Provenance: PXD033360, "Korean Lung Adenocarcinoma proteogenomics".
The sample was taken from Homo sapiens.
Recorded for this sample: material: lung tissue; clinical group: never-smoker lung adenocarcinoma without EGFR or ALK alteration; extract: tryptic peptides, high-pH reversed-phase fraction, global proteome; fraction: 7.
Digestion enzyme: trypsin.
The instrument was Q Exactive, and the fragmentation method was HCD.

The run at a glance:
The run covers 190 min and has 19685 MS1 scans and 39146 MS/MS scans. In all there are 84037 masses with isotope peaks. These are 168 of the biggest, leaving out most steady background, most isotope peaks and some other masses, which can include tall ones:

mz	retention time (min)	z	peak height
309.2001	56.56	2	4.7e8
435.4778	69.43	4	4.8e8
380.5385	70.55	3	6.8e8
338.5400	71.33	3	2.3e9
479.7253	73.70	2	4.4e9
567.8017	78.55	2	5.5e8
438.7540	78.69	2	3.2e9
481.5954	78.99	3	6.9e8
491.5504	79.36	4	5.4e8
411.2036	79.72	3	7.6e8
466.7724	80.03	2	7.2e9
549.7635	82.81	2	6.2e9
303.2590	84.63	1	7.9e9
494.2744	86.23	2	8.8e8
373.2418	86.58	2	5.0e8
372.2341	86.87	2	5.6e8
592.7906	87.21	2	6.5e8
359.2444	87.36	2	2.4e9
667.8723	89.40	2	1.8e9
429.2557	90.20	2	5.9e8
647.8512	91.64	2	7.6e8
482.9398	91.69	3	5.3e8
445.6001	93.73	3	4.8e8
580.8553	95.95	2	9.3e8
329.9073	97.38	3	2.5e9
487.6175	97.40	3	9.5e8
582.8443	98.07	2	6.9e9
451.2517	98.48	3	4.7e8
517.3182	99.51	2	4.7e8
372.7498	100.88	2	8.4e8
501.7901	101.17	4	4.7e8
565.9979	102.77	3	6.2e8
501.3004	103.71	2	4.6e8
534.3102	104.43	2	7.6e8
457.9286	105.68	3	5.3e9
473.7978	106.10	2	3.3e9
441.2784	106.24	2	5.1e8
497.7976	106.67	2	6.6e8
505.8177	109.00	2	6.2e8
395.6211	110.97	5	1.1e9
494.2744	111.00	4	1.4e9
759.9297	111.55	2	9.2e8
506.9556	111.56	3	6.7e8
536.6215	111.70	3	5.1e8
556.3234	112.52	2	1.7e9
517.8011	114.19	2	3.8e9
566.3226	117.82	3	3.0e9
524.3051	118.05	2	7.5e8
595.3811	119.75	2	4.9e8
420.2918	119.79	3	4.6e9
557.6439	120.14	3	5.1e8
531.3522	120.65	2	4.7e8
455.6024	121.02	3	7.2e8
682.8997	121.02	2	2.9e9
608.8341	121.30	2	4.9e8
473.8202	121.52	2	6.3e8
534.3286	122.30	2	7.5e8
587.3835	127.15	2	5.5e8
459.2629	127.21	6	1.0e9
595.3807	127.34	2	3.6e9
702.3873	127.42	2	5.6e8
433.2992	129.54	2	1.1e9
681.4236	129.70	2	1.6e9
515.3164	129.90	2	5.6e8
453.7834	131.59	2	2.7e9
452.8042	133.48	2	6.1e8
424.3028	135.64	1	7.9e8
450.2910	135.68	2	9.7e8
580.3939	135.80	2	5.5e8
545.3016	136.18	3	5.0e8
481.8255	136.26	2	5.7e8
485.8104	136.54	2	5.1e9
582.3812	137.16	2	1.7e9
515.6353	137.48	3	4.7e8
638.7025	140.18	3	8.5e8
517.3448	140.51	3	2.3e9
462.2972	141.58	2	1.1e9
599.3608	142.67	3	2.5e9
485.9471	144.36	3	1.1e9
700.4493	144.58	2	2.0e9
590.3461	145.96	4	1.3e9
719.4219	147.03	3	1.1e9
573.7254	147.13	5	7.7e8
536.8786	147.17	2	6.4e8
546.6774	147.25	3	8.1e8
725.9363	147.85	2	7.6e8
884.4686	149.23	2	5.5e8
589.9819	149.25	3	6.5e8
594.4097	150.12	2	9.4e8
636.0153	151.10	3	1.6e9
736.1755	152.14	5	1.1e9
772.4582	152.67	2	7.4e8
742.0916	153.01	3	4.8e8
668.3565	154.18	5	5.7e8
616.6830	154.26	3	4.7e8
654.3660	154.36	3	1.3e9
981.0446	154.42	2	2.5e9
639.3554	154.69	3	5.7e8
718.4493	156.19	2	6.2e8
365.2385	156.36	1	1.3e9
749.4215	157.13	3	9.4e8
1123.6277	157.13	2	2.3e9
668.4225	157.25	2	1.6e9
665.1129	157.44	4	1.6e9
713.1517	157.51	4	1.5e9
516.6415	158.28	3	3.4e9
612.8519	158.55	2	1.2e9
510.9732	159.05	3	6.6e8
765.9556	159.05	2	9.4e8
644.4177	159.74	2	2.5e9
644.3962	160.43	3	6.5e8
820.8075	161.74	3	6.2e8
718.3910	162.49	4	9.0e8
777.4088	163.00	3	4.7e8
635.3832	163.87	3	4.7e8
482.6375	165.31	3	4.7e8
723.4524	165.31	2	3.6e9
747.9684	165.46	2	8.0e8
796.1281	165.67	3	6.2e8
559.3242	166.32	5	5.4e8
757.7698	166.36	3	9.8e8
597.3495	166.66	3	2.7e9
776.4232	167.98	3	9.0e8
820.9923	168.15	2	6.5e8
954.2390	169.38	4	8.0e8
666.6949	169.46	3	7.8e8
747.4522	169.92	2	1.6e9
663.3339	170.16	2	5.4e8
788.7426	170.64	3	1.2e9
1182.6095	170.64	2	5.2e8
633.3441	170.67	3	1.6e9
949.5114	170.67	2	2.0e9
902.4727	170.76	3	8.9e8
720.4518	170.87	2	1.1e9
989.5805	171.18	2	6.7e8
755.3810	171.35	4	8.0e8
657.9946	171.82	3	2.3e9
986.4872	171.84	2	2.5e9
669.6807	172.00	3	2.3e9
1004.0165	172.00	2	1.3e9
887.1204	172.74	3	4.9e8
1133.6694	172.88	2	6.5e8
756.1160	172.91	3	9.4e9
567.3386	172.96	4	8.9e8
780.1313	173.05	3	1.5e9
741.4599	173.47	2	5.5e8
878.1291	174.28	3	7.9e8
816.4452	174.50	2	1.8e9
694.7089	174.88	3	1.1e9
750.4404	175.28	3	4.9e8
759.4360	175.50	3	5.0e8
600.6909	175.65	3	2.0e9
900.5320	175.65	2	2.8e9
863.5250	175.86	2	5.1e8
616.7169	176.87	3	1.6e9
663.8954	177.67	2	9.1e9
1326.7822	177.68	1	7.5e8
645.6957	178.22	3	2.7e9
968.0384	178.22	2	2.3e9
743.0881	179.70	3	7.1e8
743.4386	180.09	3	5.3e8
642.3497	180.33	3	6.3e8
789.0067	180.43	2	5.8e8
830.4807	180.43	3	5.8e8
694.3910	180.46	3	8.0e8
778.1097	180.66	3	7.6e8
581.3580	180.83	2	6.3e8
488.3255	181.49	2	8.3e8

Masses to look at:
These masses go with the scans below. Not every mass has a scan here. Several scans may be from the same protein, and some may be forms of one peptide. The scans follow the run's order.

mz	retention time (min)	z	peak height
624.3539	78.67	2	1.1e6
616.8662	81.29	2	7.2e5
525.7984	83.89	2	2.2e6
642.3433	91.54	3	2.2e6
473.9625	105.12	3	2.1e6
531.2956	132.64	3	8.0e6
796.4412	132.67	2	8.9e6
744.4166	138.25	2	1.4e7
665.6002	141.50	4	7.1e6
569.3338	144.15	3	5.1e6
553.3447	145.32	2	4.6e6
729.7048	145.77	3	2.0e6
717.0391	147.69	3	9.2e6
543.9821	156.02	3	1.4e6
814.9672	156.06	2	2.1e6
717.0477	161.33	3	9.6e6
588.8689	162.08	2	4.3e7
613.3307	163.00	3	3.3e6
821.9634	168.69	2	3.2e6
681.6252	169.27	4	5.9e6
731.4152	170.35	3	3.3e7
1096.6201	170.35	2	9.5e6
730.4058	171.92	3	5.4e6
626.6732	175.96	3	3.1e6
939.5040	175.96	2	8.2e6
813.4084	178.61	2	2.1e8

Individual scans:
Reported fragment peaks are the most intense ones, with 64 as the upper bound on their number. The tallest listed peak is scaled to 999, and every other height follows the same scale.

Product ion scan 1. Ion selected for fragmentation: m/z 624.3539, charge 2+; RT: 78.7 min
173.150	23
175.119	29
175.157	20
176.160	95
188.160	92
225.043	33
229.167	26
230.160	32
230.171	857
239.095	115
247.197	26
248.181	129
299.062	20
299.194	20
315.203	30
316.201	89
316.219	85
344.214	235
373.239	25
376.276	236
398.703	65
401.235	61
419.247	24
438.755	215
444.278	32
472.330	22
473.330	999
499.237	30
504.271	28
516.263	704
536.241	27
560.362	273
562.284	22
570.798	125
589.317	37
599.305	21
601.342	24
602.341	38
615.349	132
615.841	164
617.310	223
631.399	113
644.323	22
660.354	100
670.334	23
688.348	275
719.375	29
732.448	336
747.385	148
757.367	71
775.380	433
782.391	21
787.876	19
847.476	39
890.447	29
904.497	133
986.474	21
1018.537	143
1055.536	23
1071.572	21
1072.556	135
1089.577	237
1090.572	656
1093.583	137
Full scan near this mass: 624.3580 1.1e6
Peptide: (tmt)-NGDTASPK(tmt) (99%)
Protein: Protein disulfide-isomerase (P4HB, P07237)
Peak identities:
230.171  whole tag
316.201  y4++
316.219  a1
344.214  b1
373.239  a2
376.276  y1
401.235  b2
473.330  y2
499.237  b3-NH3
516.263  b3
560.362  y3
589.317  a4
599.305  b4-H2O
615.349  parent-H2O++
615.841  parent-NH3++
617.310  b4
631.399  y4
660.354  a5
670.334  b5-H2O
688.348  b5
732.448  y5
747.385  a6
757.367  b6-H2O
775.380  b6
847.476  y6
904.497  y7

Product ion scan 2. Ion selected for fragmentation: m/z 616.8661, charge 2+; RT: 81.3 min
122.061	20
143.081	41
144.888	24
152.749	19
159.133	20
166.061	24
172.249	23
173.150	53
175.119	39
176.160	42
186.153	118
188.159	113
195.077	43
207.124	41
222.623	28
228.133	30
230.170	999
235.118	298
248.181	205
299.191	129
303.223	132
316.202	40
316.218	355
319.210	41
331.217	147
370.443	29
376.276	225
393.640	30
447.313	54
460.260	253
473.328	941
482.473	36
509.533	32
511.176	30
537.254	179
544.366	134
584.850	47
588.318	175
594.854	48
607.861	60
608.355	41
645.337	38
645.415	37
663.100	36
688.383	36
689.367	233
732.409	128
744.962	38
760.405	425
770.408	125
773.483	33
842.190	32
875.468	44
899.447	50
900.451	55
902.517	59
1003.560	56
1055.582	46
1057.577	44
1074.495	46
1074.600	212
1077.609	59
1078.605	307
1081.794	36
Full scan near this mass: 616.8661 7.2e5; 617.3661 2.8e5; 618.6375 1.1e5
Peptide: (tmt)-TEQTAPK(tmt) (99%)
Protein: Protein disulfide-isomerase (P4HB, P07237)
Peak identities:
230.170  whole tag
303.223  a1
331.217  b1
376.276  y1
460.260  b2
473.328  y2
544.366  y3
588.318  b3
607.861  parent-H2O++
608.355  parent-NH3++
645.415  y4
689.367  b4
732.409  a5
760.405  b5
902.517  y6

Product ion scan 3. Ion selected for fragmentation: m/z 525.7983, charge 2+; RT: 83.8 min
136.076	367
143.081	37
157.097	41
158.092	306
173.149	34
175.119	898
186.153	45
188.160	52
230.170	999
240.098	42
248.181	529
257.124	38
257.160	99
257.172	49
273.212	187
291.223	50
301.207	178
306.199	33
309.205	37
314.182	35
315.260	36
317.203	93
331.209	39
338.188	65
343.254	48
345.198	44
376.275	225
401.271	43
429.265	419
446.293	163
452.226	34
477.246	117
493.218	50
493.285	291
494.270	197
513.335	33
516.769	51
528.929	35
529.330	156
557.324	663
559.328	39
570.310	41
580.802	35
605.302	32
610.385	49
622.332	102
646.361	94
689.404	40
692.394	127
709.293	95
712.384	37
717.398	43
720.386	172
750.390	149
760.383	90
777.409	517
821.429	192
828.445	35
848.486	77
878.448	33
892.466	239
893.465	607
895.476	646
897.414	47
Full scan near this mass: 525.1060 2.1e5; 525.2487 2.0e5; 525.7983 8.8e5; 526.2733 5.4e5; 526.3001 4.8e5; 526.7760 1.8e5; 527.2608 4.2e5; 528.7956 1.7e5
Peptide: (tmt)-AQQYGVR (99%)
Protein: Protein disulfide-isomerase (P4HB, P07237)
Peak identities:
136.076  Y immonium
157.097  internal GV
158.092  y1-NH3
175.119  y1
230.170  whole tag
257.124  internal QQ
257.160  y2-NH3
273.212  a1
301.207  b1
314.182  y3-NH3
331.209  y3
401.271  a2
429.265  b2
477.246  y4-NH3
494.270  y4
529.330  a3
557.324  b3
605.302  y5-NH3
622.332  y5
692.394  a4
720.386  b4
750.390  y6
760.383  b5-NH3
777.409  b5

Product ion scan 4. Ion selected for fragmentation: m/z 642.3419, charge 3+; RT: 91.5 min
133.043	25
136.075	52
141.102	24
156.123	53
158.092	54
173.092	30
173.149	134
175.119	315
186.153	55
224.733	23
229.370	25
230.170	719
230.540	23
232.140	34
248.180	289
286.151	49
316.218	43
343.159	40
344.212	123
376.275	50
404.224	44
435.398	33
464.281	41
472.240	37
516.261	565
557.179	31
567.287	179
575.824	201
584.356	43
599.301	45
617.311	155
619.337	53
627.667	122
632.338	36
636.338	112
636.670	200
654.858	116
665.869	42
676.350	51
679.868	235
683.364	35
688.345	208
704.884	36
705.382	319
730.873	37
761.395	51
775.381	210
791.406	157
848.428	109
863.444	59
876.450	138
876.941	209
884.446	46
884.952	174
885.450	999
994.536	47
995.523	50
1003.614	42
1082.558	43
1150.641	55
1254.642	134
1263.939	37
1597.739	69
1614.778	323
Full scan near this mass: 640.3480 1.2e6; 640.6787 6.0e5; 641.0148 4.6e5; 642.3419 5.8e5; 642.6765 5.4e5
Compared with scan 1, this peptide measures about 677.31 Da heavier. Shared peaks include that scan's b1, b3, b4, b5 and b6. Moved by the same mass, divided by the ion's charge: scan 1's y2 to 1150.641 (y8 here), y4++ to 654.858 (y10++ here).
Peptide: (tmt)-NGDTASPK(tmt)EYTAGR (99%)
Protein: Protein disulfide-isomerase (P4HB, P07237)
Peak identities:
136.075  Y immonium
158.092  y1-NH3
173.092  internal TA
175.119  y1
230.170  whole tag
232.140  y2
286.151  y3-NH3
316.218  a1
344.212  b1
404.224  y4
516.261  b3
567.287  y5
575.824  y8++
584.356  internal PK(tmt)E
599.301  b4-H2O
617.311  b4
619.337  y9++
636.338  parent-H2O+++
636.670  parent-NH3+++
654.858  y10++
679.868  b9++
688.345  b5
705.382  y11++
761.395  b10++
775.381  b6
791.406  y13++
1150.641  y8

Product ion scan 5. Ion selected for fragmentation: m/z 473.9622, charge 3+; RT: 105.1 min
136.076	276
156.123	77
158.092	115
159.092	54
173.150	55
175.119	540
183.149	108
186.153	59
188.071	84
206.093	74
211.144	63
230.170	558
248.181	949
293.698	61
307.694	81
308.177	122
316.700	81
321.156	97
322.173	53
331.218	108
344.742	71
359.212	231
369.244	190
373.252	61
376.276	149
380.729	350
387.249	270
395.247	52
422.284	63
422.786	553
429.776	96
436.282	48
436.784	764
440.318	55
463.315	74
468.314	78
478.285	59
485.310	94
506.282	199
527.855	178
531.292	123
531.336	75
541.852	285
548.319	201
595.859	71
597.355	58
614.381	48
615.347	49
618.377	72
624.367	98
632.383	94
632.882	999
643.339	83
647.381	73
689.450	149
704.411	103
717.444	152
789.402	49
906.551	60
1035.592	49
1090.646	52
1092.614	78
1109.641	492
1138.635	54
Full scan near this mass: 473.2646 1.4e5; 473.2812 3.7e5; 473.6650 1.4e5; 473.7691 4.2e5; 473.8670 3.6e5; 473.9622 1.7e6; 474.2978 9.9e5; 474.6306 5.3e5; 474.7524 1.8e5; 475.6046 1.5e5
Peptide: (tmt)-EK(tmt)GVPLYR (99%)
Protein: Alpha-enolase (ENO1, P06733) (or a close relative)
Peak identities:
136.076  Y immonium
158.092  y1-NH3
175.119  y1
230.170  whole tag
321.156  y2-NH3
331.218  a1
359.212  b1
387.249  b3++
436.784  b4++
485.310  b5++
531.292  y4-NH3
531.336  y7++
541.852  b6++
548.319  y4
614.381  b7-H2O++
647.381  y5
704.411  y6

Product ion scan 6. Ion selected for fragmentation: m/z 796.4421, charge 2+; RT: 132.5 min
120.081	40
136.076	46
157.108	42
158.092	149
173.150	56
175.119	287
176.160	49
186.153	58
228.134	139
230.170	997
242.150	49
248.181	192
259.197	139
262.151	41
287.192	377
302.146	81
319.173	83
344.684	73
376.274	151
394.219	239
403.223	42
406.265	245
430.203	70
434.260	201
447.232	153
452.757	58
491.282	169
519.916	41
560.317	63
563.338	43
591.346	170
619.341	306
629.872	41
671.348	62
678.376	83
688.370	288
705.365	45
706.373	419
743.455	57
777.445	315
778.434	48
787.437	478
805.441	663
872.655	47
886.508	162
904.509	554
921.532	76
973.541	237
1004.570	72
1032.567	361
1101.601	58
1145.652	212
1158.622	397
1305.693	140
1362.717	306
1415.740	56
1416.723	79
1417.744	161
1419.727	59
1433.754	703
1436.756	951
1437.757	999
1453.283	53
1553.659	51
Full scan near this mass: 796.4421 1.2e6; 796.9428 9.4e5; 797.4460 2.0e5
Peptide: (tmt)-GFGQSVVQLQGSR (99%)
Protein: Integrin alpha-M (ITGAM, P11215)
Peak identities:
120.081  F immonium
157.108  y1-H2O
158.092  y1-NH3
175.119  y1
228.134  internal VQ
230.170  whole tag
242.150  internal QL
259.197  a1
262.151  y2
287.192  b1
302.146  y3-NH3
319.173  y3
406.265  a2
430.203  y4-NH3
434.260  b2
447.232  y4
491.282  b3
560.317  y5
591.346  a4
619.341  b4
671.348  y6-NH3
678.376  a5
688.370  y6
706.373  b5
777.445  a6
787.437  y7
805.441  b6
886.508  y8
904.509  b7
973.541  y9
1004.570  a8
1032.567  b8
1101.601  y10
1145.652  b9
1158.622  y11
1305.693  y12

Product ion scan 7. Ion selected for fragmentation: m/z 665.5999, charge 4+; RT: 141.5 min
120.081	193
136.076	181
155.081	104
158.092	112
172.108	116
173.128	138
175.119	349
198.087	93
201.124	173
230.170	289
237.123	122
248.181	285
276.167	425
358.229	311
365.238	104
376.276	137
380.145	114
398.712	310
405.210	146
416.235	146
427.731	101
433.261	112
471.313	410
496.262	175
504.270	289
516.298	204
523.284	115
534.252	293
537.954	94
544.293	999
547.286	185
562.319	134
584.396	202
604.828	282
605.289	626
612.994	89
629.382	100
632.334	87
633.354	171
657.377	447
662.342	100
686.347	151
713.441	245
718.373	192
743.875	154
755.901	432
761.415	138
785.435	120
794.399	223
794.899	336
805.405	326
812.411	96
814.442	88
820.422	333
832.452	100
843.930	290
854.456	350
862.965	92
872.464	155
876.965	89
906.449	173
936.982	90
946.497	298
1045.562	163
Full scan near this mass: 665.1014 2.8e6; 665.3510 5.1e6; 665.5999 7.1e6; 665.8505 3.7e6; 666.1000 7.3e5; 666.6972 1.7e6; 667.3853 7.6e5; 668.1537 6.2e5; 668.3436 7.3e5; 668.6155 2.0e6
Peptide: (tmt)-EGQIQSVVTYDLALDSGRPHSR at M+2 (99%)
Protein: Integrin alpha-M (ITGAM, P11215)
Peak identities:
136.076  Y immonium
158.092  y1-NH3
175.119  y1
230.170  whole tag
380.145  internal TYD
398.712  y7++
416.235  b2
496.262  y4
516.298  a3
544.293  b3
604.828  y11++
629.382  a4
657.377  b4
662.342  y12++
743.875  y13++
785.435  b5
794.399  y14++
794.899  y14++ M+1
843.930  y15++
854.456  b6-H2O
872.464  b6
936.982  y17++
Likely co-fragmented peptide: (tmt)-QLIEFQHRNDELTSLAEETR (4+), giving y2 276.167, y3 405.210, b2 471.313, y4 534.252, b3 584.396, y5 605.289, b4 713.441, y6 718.373, y7 805.405, y8 906.449

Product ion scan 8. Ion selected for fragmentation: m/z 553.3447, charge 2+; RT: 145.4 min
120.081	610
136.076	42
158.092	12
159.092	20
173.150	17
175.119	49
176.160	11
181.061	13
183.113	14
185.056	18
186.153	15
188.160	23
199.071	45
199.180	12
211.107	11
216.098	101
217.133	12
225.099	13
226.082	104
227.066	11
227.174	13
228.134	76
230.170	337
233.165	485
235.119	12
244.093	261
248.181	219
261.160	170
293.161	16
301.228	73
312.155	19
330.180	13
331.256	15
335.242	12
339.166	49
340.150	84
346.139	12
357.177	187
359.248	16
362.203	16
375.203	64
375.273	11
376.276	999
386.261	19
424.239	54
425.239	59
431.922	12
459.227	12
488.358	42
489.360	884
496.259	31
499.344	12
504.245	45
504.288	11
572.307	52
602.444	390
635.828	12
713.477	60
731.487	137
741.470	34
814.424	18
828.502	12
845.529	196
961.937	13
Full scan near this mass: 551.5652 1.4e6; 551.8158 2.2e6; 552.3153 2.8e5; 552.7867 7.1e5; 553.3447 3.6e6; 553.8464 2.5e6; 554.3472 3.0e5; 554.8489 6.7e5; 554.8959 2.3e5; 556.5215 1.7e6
Peptide: FLNELIK(tmt) (90%) or FLNELLK(tmt) (5%)
Protein: Ubiquitin-protein ligase E3C (UBE3C, Q15386) (or a close relative)
Peak identities, assuming the first:
120.081  F immonium
199.180  internal LI-CO
216.098  internal NE-CO
226.082  internal NE-H2O
227.174  internal LI
228.134  internal LN
230.170  whole tag
233.165  a2
244.093  internal NE
261.160  b2
339.166  internal LNE-H2O
357.177  internal LNE
359.248  y1-NH3
375.203  b3
376.276  y1
489.360  y2
504.245  b4
602.444  y3
713.477  y4-H2O
731.487  y4
828.502  y5-NH3
845.529  y5

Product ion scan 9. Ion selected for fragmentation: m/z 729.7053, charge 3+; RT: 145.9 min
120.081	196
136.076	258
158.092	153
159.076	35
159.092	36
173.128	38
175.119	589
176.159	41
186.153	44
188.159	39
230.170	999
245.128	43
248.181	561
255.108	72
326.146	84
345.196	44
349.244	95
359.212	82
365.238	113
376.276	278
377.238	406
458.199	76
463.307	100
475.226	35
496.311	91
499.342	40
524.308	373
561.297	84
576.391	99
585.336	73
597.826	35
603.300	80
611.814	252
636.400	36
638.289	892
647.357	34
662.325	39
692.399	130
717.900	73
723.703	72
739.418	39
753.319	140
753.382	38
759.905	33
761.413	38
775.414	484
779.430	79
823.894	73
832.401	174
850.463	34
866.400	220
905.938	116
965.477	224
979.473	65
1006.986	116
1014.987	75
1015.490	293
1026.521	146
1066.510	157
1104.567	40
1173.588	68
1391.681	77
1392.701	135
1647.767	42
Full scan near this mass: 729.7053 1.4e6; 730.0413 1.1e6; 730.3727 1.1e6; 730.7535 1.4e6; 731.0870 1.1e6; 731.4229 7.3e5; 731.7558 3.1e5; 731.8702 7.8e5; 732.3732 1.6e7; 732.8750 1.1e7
Peptide: (tmt)-FFPASADRTVIDYNGER (99%)
Protein: Protein disulfide-isomerase (P4HB, P07237)
Peak identities:
120.081  F immonium
136.076  Y immonium
158.092  y1-NH3
159.076  internal AS
175.119  y1
230.170  whole tag
245.128  internal FP
349.244  a1
377.238  b1
458.199  y4-NH3
475.226  y4
496.311  a2
524.308  b2
561.297  b8++
638.289  y5
692.399  b4
717.900  b11++
723.703  parent-H2O+++
753.319  y6
761.413  b5-H2O
775.414  b12++
779.430  b5
823.894  y15-NH3++
832.401  y15++
850.463  b6
866.400  y7
905.938  y16++
1006.986  b16++
1066.510  y9
1104.567  b8-NH3

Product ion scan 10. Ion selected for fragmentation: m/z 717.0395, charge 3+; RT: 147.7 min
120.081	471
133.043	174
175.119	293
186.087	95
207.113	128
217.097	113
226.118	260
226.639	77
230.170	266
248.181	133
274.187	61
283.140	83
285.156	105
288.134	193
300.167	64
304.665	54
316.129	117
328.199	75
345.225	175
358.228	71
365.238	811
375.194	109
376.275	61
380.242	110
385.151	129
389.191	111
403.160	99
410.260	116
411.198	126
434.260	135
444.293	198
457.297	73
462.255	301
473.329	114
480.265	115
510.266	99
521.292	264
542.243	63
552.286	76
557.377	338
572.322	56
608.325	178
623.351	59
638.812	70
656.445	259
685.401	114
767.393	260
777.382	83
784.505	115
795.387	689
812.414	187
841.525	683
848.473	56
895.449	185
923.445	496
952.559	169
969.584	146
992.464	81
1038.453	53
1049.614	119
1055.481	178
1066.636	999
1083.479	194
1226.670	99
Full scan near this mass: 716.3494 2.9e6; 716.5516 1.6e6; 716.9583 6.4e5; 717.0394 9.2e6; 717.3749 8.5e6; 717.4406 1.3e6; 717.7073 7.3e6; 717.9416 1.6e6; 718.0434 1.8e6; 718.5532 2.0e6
Peptide: (tmt)-QGFSYQ(-nh3)C(cam)PQGQVIVAVR (75%)
Protein: Dermatopontin (DPT, Q07507), if the peptide is right
Peak identities:
120.081  F immonium
133.043  C(cam) immonium
175.119  y1
186.087  internal QG
226.118  internal PQ
230.170  whole tag
274.187  y2
283.140  internal PQG
285.156  internal GQV
328.199  y3-NH3
345.225  y3
358.228  b1
411.198  internal PQGQ
444.293  y4
510.266  internal PQGQV
557.377  y5
623.351  internal PQGQVI
656.445  y6
784.505  y7
795.387  b5-NH3
812.414  b5
841.525  y8
895.449  a6
923.445  b6
952.559  y9-NH3
969.584  y9
1049.614  y10-NH3
1055.481  a7
1066.636  y10
1083.479  b7
1226.670  y11

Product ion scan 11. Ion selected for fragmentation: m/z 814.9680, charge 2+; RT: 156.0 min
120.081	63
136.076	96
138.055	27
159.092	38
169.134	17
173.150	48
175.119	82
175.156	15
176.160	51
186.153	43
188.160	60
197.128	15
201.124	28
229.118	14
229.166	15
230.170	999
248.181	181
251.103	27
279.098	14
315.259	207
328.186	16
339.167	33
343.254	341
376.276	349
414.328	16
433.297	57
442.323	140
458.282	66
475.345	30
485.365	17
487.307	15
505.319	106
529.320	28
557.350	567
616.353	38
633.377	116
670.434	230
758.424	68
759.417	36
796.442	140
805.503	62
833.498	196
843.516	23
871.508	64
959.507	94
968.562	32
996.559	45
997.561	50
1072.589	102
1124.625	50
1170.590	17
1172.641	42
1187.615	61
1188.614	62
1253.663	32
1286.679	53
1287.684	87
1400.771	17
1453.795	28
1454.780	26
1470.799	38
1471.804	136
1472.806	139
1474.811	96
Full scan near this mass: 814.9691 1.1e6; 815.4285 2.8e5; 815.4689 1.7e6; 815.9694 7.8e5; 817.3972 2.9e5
Peptide: (tmt)-LVDLYYQEK(tmt) (99%)
Protein: Superkiller complex protein 3 (SKIC3, Q6PGP7)
Peak identities:
136.076  Y immonium
201.124  internal DL-CO
229.118  internal DL
230.170  whole tag
315.259  a1
328.186  internal VDL
343.254  b1
376.276  y1
414.328  a2
442.323  b2
487.307  y2-H2O
505.319  y2
557.350  b3
616.353  y3-NH3
633.377  y3
670.434  b4
796.442  y4
805.503  a5
833.498  b5
959.507  y5
968.562  a6
996.559  b6
997.561  b6 M+1
1072.589  y6
1124.625  b7
1170.590  y7-NH3
1187.615  y7
1188.614  y7 M+1
1253.663  b8
1286.679  y8

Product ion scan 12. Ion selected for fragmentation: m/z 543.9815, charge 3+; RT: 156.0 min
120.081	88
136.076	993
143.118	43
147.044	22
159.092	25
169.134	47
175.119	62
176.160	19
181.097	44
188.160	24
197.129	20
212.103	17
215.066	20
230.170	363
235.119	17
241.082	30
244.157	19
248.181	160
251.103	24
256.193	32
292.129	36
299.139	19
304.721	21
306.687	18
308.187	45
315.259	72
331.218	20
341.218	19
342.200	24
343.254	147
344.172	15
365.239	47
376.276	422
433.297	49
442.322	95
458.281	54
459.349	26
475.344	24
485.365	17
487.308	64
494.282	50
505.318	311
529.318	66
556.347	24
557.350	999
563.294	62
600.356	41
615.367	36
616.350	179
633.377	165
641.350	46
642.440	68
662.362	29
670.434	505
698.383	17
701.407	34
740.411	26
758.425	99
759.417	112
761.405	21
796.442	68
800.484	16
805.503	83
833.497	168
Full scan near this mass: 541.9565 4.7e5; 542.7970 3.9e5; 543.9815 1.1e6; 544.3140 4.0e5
Peptide: (tmt)-LVDLYYQEK(tmt) at M+1 (99%)
Protein: Superkiller complex protein 3 (SKIC3, Q6PGP7)
Peak identities:
136.076  Y immonium
230.170  whole tag
244.157  y2-H2O++
292.129  internal YQ
308.187  y3-H2O++
315.259  a1
343.254  b1
376.276  y1
442.322  b2
487.308  y2-H2O
505.318  y2
557.350  b3
615.367  y3-H2O
616.350  y3-NH3
633.377  y3
642.440  a4
670.434  b4
796.442  y4
805.503  a5
833.497  b5

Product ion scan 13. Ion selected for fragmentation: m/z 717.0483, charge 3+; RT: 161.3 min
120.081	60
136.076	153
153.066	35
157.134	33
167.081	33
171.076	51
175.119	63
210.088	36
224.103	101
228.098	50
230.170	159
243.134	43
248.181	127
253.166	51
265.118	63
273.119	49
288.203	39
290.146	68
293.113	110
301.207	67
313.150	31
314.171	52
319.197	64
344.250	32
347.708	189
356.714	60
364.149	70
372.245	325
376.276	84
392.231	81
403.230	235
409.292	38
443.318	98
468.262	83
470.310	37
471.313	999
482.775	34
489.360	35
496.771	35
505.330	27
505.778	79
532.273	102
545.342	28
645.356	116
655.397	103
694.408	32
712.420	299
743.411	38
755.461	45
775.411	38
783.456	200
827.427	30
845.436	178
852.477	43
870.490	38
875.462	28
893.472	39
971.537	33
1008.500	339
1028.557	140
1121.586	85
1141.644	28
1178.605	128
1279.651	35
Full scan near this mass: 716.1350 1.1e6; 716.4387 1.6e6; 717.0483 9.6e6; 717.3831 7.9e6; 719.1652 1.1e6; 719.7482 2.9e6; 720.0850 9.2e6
Peptide: (tmt)-AAVPSGASTGIYEALELRD (99%)
Protein: Alpha-enolase (ENO1, P06733) (or a close relative)
Peak identities:
136.076  Y immonium
230.170  whole tag
243.134  internal LE
265.118  internal YE-CO
273.119  y2-NH3
290.146  y2
293.113  internal YE
301.207  b1
313.150  internal PSGA
314.171  internal EAL
344.250  a2
364.149  internal YEA
372.245  b2
403.230  y3
443.318  a3
471.313  b3
532.273  y4
645.356  y5
655.397  b5
694.408  b6-H2O
712.420  b6
755.461  a7
783.456  b7
827.427  y7-H2O
845.436  y7
852.477  b8-H2O
870.490  b8
971.537  b9
1008.500  y8
1028.557  b10
1121.586  y9
1141.644  b11
1178.605  y10
1279.651  y11

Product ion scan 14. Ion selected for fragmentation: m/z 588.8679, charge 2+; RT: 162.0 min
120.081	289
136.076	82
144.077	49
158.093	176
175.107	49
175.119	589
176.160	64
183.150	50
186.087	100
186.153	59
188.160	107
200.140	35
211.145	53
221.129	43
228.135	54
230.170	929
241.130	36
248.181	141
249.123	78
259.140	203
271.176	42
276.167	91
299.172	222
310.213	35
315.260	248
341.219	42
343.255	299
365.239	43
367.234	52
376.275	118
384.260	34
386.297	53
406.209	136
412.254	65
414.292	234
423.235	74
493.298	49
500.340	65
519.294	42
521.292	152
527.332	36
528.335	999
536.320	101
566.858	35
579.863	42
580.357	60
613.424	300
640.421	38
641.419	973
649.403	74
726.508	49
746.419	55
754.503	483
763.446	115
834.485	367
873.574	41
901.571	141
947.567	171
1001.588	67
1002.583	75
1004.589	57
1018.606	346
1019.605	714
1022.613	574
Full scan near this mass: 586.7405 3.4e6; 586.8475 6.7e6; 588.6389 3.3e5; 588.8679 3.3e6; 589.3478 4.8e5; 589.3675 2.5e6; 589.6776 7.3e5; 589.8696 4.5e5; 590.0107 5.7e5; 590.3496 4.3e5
Peptide: (tmt)-LANILFTR (99%)
Protein: Retinol dehydrogenase 14 (RDH14, Q9HBH5)
Peak identities:
120.081  F immonium
158.093  y1-NH3
175.119  y1
186.087  internal AN
200.140  internal NI-CO
221.129  internal FT-CO
228.135  internal NI
230.170  whole tag
249.123  internal FT
259.140  y2-NH3
276.167  y2
299.172  internal ANI
315.260  a1
341.219  internal NIL
343.255  b1
386.297  a2
406.209  y3-NH3
412.254  internal ANIL
414.292  b2
423.235  y3
500.340  a3
519.294  y4-NH3
528.335  b3
536.320  y4
579.863  parent-H2O++
580.357  parent-NH3++
613.424  a4
641.419  b4
649.403  y5
726.508  a5
746.419  y6-NH3
754.503  b5
763.446  y6
834.485  y7
873.574  a6
901.571  b6

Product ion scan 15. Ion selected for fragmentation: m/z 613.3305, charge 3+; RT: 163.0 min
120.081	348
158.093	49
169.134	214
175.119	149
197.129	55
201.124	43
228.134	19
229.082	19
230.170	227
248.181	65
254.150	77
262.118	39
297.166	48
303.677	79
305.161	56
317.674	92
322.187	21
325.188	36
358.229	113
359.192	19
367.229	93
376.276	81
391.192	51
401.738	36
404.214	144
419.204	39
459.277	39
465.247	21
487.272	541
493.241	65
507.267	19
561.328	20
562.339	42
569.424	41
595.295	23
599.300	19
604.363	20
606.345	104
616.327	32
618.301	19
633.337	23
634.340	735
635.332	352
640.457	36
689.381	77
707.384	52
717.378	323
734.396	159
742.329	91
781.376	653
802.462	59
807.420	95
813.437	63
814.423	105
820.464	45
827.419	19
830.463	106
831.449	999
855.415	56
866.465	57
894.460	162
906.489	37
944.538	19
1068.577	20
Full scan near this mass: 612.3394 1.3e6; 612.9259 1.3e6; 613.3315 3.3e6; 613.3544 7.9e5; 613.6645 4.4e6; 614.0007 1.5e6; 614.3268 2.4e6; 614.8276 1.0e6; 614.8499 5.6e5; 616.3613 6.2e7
Peptide: (tmt)-QEFM(ox)ILPVGAANFR (99%)
Protein: Alpha-enolase (ENO1, P06733)
Peak identities:
120.081  F immonium
158.093  y1-NH3
169.134  internal PV-CO
175.119  y1
197.129  internal PV
228.134  internal VGA
230.170  whole tag
254.150  internal PVG
262.118  internal NF
305.161  y2-NH3
322.187  y2
325.188  internal PVGA
358.229  b1
359.192  y7-NH3++
419.204  y3-NH3
459.277  a2
487.272  b2
507.267  y4
606.345  a3
616.327  b3-H2O
618.301  y6-NH3
634.340  b3
635.332  y6
717.378  b4-CH4SO
734.396  y7
781.376  b4
814.423  y8-NH3
830.463  b5-CH4SO
831.449  y8
866.465  a5
894.460  b5
944.538  y9

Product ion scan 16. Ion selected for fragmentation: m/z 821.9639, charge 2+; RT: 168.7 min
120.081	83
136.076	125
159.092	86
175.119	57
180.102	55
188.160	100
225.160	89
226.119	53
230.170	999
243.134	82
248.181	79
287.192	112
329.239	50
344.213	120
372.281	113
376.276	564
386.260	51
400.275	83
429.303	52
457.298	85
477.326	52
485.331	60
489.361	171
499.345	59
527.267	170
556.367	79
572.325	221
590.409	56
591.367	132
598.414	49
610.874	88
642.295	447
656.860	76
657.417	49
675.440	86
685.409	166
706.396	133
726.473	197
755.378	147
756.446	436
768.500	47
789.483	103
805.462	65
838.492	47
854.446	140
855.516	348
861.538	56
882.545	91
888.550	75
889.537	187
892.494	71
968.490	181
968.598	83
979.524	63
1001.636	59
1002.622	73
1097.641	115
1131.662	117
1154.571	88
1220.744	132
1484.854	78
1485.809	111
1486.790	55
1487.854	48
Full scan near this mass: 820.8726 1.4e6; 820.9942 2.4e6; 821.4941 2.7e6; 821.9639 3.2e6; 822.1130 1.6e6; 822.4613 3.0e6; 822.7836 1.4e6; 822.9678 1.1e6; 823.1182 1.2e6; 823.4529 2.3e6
Peptide: (tmt)-EAD(-h2o)DIVNWLK(tmt) (60%) or (tmt)-E(-h2o)ADDIVNWLK(tmt) (30%)
Protein: Protein disulfide-isomerase (P4HB, P07237)
Peak identities, assuming the first:
159.092  W immonium
230.170  whole tag
376.276  y1
489.361  y2
527.267  b3
642.295  b4
675.440  y3
755.378  b5
789.483  y4
854.446  b6
888.550  y5
968.490  b7
1001.636  y6
1154.571  b8

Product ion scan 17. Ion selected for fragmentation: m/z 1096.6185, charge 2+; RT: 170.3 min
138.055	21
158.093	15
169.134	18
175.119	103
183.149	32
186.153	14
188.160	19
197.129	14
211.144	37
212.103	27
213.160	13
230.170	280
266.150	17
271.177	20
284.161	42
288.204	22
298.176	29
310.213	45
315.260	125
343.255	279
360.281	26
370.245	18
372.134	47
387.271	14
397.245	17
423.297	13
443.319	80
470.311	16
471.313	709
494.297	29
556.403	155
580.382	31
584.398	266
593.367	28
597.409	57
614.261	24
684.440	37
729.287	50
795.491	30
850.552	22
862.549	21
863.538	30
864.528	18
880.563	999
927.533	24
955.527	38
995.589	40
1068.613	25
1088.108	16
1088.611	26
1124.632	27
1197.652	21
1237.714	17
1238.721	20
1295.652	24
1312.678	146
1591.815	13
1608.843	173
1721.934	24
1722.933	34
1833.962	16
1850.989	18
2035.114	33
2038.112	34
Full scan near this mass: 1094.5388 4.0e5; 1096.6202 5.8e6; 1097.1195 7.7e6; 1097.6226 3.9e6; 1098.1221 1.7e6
Peptide: (tmt)-LQLPNC(cam)IEDPVSPIVLR (99%)
Protein: Integrin alpha-M (ITGAM, P11215)
Peak identities:
158.093  y1-NH3
169.134  internal PV-CO
175.119  y1
183.149  internal LP-CO
197.129  internal PV
211.144  internal LP
212.103  internal PN
213.160  internal IV
230.170  whole tag
266.150  internal PVS-H2O
271.177  y2-NH3
284.161  internal PVS
288.204  y2
298.176  internal SPI
310.213  internal PIV
315.260  a1
343.255  b1
370.245  y3-NH3
372.134  internal PNC(cam)
387.271  y3
397.245  internal VSPI
423.297  internal PIVL
443.319  a2
471.313  b2
494.297  internal PVSPI
556.403  a3
580.382  y5-NH3
584.398  b3
593.367  internal PVSPIV
597.409  y5
614.261  internal PNC(cam)IE
684.440  y6
729.287  internal PNC(cam)IED
795.491  b5
862.549  y8-H2O
863.538  y8-NH3
880.563  y8
927.533  a6
955.527  b6
995.589  y9
1068.613  b7
1088.108  parent-NH3++
1088.611  parent-NH3++ M+1
1124.632  y10
1197.652  b8
1237.714  y11
1238.721  y11 M+1
1295.652  b9-NH3
1312.678  b9
1591.815  y14-NH3
1608.843  y14
1721.934  y15
1722.933  y15 M+1

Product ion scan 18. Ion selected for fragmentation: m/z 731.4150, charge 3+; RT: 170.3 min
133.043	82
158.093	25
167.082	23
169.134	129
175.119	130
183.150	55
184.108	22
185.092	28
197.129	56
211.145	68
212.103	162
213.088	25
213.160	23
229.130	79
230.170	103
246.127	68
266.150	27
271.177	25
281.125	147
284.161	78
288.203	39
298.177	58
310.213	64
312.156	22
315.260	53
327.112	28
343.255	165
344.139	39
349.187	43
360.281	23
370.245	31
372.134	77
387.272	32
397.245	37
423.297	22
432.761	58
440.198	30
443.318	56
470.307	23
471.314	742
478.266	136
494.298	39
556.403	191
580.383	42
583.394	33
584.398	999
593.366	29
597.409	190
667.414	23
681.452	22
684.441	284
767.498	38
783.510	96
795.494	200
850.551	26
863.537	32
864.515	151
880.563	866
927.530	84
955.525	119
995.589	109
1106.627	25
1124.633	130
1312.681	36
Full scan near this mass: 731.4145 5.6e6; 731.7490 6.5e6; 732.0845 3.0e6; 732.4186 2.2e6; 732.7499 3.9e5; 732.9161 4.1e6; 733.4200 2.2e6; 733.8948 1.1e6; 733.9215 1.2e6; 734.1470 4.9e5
Same neutral mass as scan 17, at another charge and at about the same time. The peaks in common include that scan's y1, y2, y3, y5, y6, y8, y9 and y10.
Peptide: (tmt)-LQLPNC(cam)IEDPVSPIVLR (99%)
Protein: Integrin alpha-M (ITGAM, P11215)
Peak identities:
133.043  C(cam) immonium
158.093  y1-NH3
167.082  internal SP-H2O
169.134  internal PV-CO
175.119  y1
183.150  internal LP-CO
184.108  internal PN-CO
185.092  internal SP
197.129  internal PV
211.145  internal LP
212.103  internal PN
213.088  internal DP
213.160  internal IV
230.170  whole tag
266.150  internal PVS-H2O
271.177  y2-NH3
284.161  internal PVS
288.203  y2
298.177  internal SPI
310.213  internal PIV
312.156  internal DPV
315.260  a1
343.255  b1
370.245  y3-NH3
372.134  internal PNC(cam)
387.272  y3
397.245  internal VSPI
423.297  internal PIVL
443.318  a2
471.314  b2
494.298  internal PVSPI
556.403  a3
580.383  y5-NH3
584.398  b3
593.366  internal PVSPIV
597.409  y5
667.414  y6-NH3
681.452  b4
684.441  y6
767.498  a5
783.510  y7
795.494  b5
863.537  y8-NH3
880.563  y8
927.530  a6
955.525  b6
995.589  y9
1106.627  y10-H2O
1124.633  y10
1312.681  b9

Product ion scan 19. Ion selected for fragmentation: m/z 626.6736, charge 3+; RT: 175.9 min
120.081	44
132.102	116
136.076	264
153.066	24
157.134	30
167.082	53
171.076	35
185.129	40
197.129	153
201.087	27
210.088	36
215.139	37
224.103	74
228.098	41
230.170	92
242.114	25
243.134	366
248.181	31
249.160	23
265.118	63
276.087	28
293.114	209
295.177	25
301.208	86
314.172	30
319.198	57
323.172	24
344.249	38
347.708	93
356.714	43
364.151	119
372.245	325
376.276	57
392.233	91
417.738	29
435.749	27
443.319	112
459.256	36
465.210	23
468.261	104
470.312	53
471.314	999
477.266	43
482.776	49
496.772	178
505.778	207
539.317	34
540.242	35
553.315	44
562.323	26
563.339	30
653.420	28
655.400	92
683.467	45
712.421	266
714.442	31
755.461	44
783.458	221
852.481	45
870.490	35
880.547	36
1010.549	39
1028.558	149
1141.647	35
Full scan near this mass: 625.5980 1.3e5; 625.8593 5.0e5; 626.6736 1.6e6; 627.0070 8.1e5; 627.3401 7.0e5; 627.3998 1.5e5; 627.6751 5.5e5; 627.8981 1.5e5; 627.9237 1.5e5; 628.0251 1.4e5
Against scan 13, the neutral mass is about 271.12 Da lighter. The peaks in common include that scan's b2, b3, b5, b6, b7, b8, b10 and b11. Shifted by that mass: scan 13's y3 to 132.102 (y1 here).
Peptide: (tmt)-AAVPSGASTGIYEALEL (99%)
Protein: Alpha-enolase (ENO1, P06733) (or a close relative)
Peak identities:
132.102  y1
136.076  Y immonium
157.134  internal AL-CO
185.129  internal AL
197.129  internal VP
201.087  internal EA
224.103  internal PSG-H2O
230.170  whole tag
242.114  internal PSG
243.134  y2-H2O
265.118  internal YE-CO
293.114  internal YE
301.208  b1
314.172  internal EAL
344.249  a2
364.151  internal YEA
372.245  b2
443.319  a3
471.314  b3
655.400  b5
712.421  b6
755.461  a7
783.458  b7
852.481  b8-H2O
870.490  b8
1010.549  b10-H2O
1028.558  b10
1141.647  b11

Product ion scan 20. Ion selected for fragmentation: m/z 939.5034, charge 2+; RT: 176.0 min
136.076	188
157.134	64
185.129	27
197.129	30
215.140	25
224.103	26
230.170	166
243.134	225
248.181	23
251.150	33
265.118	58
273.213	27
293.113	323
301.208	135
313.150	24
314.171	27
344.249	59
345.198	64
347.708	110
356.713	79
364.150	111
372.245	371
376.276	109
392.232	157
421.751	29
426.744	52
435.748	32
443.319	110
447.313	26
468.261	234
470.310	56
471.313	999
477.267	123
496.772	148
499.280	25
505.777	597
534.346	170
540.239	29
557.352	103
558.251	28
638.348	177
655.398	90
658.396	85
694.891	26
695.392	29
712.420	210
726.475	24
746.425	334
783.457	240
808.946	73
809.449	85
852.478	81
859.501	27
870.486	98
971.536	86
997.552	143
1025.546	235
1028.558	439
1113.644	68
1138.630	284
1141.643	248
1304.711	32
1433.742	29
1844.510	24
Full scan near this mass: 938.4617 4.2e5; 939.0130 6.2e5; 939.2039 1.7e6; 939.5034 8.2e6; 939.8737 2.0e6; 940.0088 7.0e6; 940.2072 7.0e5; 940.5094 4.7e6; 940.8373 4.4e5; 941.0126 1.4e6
Same neutral mass as scan 19, at another charge and at about the same time. The peaks in common include that scan's b2, b3, b5, b6, b7, b8, b10 and b11.
Peptide: (tmt)-AAVPSGASTGIYEALEL (99%)
Protein: Alpha-enolase (ENO1, P06733) (or a close relative)
Peak identities:
136.076  Y immonium
157.134  internal AL-CO
185.129  internal AL
197.129  internal VP
230.170  whole tag
243.134  y2-H2O
265.118  internal YE-CO
273.213  a1
293.113  internal YE
301.208  b1
313.150  internal PSGA
314.171  internal EAL
344.249  a2
364.150  internal YEA
372.245  b2
443.319  a3
471.313  b3
655.398  b5
712.420  b6
783.457  b7
852.478  b8-H2O
870.486  b8
971.536  b9
1028.558  b10
1113.644  a11
1141.643  b11
1304.711  b12
1433.742  b13

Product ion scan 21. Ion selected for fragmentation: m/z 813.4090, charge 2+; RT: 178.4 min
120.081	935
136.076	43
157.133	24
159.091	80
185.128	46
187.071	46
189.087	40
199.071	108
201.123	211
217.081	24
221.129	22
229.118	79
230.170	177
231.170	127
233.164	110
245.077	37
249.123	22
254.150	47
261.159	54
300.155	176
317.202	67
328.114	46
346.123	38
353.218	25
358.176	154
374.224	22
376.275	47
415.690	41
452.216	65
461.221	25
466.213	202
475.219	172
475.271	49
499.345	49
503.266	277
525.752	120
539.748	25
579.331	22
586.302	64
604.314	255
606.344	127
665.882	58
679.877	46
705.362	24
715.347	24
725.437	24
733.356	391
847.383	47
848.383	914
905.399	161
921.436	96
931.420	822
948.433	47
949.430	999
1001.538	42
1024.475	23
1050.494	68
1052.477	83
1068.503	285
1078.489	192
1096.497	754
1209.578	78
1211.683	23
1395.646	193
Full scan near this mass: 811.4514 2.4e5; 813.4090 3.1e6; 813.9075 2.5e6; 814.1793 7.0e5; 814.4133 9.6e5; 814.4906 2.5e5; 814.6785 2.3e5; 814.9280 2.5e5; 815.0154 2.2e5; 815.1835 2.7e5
Peptide: (tmt)-SGETEDTFIADLV (99%)
Protein: Alpha-enolase (ENO1, P06733) (or a close relative)
Peak identities:
120.081  F immonium
157.133  internal IA-CO
185.128  internal IA
187.071  internal GE
189.087  internal DT-CO
199.071  internal DT-H2O
201.123  internal DL-CO
217.081  internal DT
221.129  internal TF-CO
229.118  internal DL
230.170  whole tag
231.170  y2
233.164  internal FI-CO
245.077  internal ED
249.123  internal TF
261.159  internal FI
300.155  internal IAD
317.202  b1
328.114  internal TED-H2O
346.123  internal TED
374.224  b2
475.271  a3
503.266  b3
586.302  b4-H2O
604.314  b4
705.362  a5
715.347  b5-H2O
733.356  b5
848.383  b6
921.436  a7
931.420  b7-H2O
949.430  b7
1068.503  a8
1078.489  b8-H2O
1096.497  b8
1209.578  b9
1395.646  b11

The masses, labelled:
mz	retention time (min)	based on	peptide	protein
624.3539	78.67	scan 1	(tmt)-NGDTASPK(tmt)	P4HB
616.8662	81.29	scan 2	(tmt)-TEQTAPK(tmt)	P4HB
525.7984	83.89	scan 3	(tmt)-AQQYGVR	P4HB
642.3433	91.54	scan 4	(tmt)-NGDTASPK(tmt)EYTAGR	P4HB
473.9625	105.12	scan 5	(tmt)-EK(tmt)GVPLYR	ENO1 (or a close relative)
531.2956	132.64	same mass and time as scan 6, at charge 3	(tmt)-GFGQSVVQLQGSR	ITGAM
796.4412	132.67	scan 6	(tmt)-GFGQSVVQLQGSR	ITGAM
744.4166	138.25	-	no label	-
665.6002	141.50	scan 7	(tmt)-EGQIQSVVTYDLALDSGRPHSR at M+2	ITGAM
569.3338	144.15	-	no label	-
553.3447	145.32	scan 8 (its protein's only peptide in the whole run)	FLNELIK(tmt)	UBE3C (or a close relative) (rests on one peptide)
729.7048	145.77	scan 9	(tmt)-FFPASADRTVIDYNGER	P4HB
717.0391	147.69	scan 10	(tmt)-QGFSYQ(-nh3)C(cam)PQGQVIVAVR (uncertain)	DPT, if the peptide is right
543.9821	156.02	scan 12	(tmt)-LVDLYYQEK(tmt) at M+1	SKIC3
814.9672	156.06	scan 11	(tmt)-LVDLYYQEK(tmt)	SKIC3
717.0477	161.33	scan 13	(tmt)-AAVPSGASTGIYEALELRD	ENO1 (or a close relative)
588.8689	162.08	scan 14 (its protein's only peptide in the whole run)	(tmt)-LANILFTR	RDH14 (rests on one peptide)
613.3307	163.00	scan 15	(tmt)-QEFM(ox)ILPVGAANFR	ENO1
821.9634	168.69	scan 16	(tmt)-EAD(-h2o)DIVNWLK(tmt) (site uncertain)	P4HB
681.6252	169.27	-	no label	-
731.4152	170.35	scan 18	(tmt)-LQLPNC(cam)IEDPVSPIVLR	ITGAM
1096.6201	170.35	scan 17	(tmt)-LQLPNC(cam)IEDPVSPIVLR	ITGAM
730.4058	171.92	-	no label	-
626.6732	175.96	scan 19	(tmt)-AAVPSGASTGIYEALEL	ENO1 (or a close relative)
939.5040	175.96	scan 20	(tmt)-AAVPSGASTGIYEALEL	ENO1 (or a close relative)
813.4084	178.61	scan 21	(tmt)-SGETEDTFIADLV	ENO1 (or a close relative)

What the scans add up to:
- Scans 1, 2, 3, 4, 9 and 16: 6 peptides of Protein disulfide-isomerase (P4HB, P07237). These scans cover residues 91-97, 107-130, 241-247 and 445-461 of its 508 residues.
- Scans 5, 13, 15, 19, 20 and 21: 5 peptides of Alpha-enolase (ENO1, P06733). These scans cover residues 33-51, 125-132, 166-179 and 373-385 of its 434 residues. 4 of the peptides could also come from a close relative.
- Scans 6, 7, 17 and 18: 3 peptides of Integrin alpha-M (ITGAM, P11215). These scans cover residues 33-45, 667-688 and 716-732 of its 1152 residues.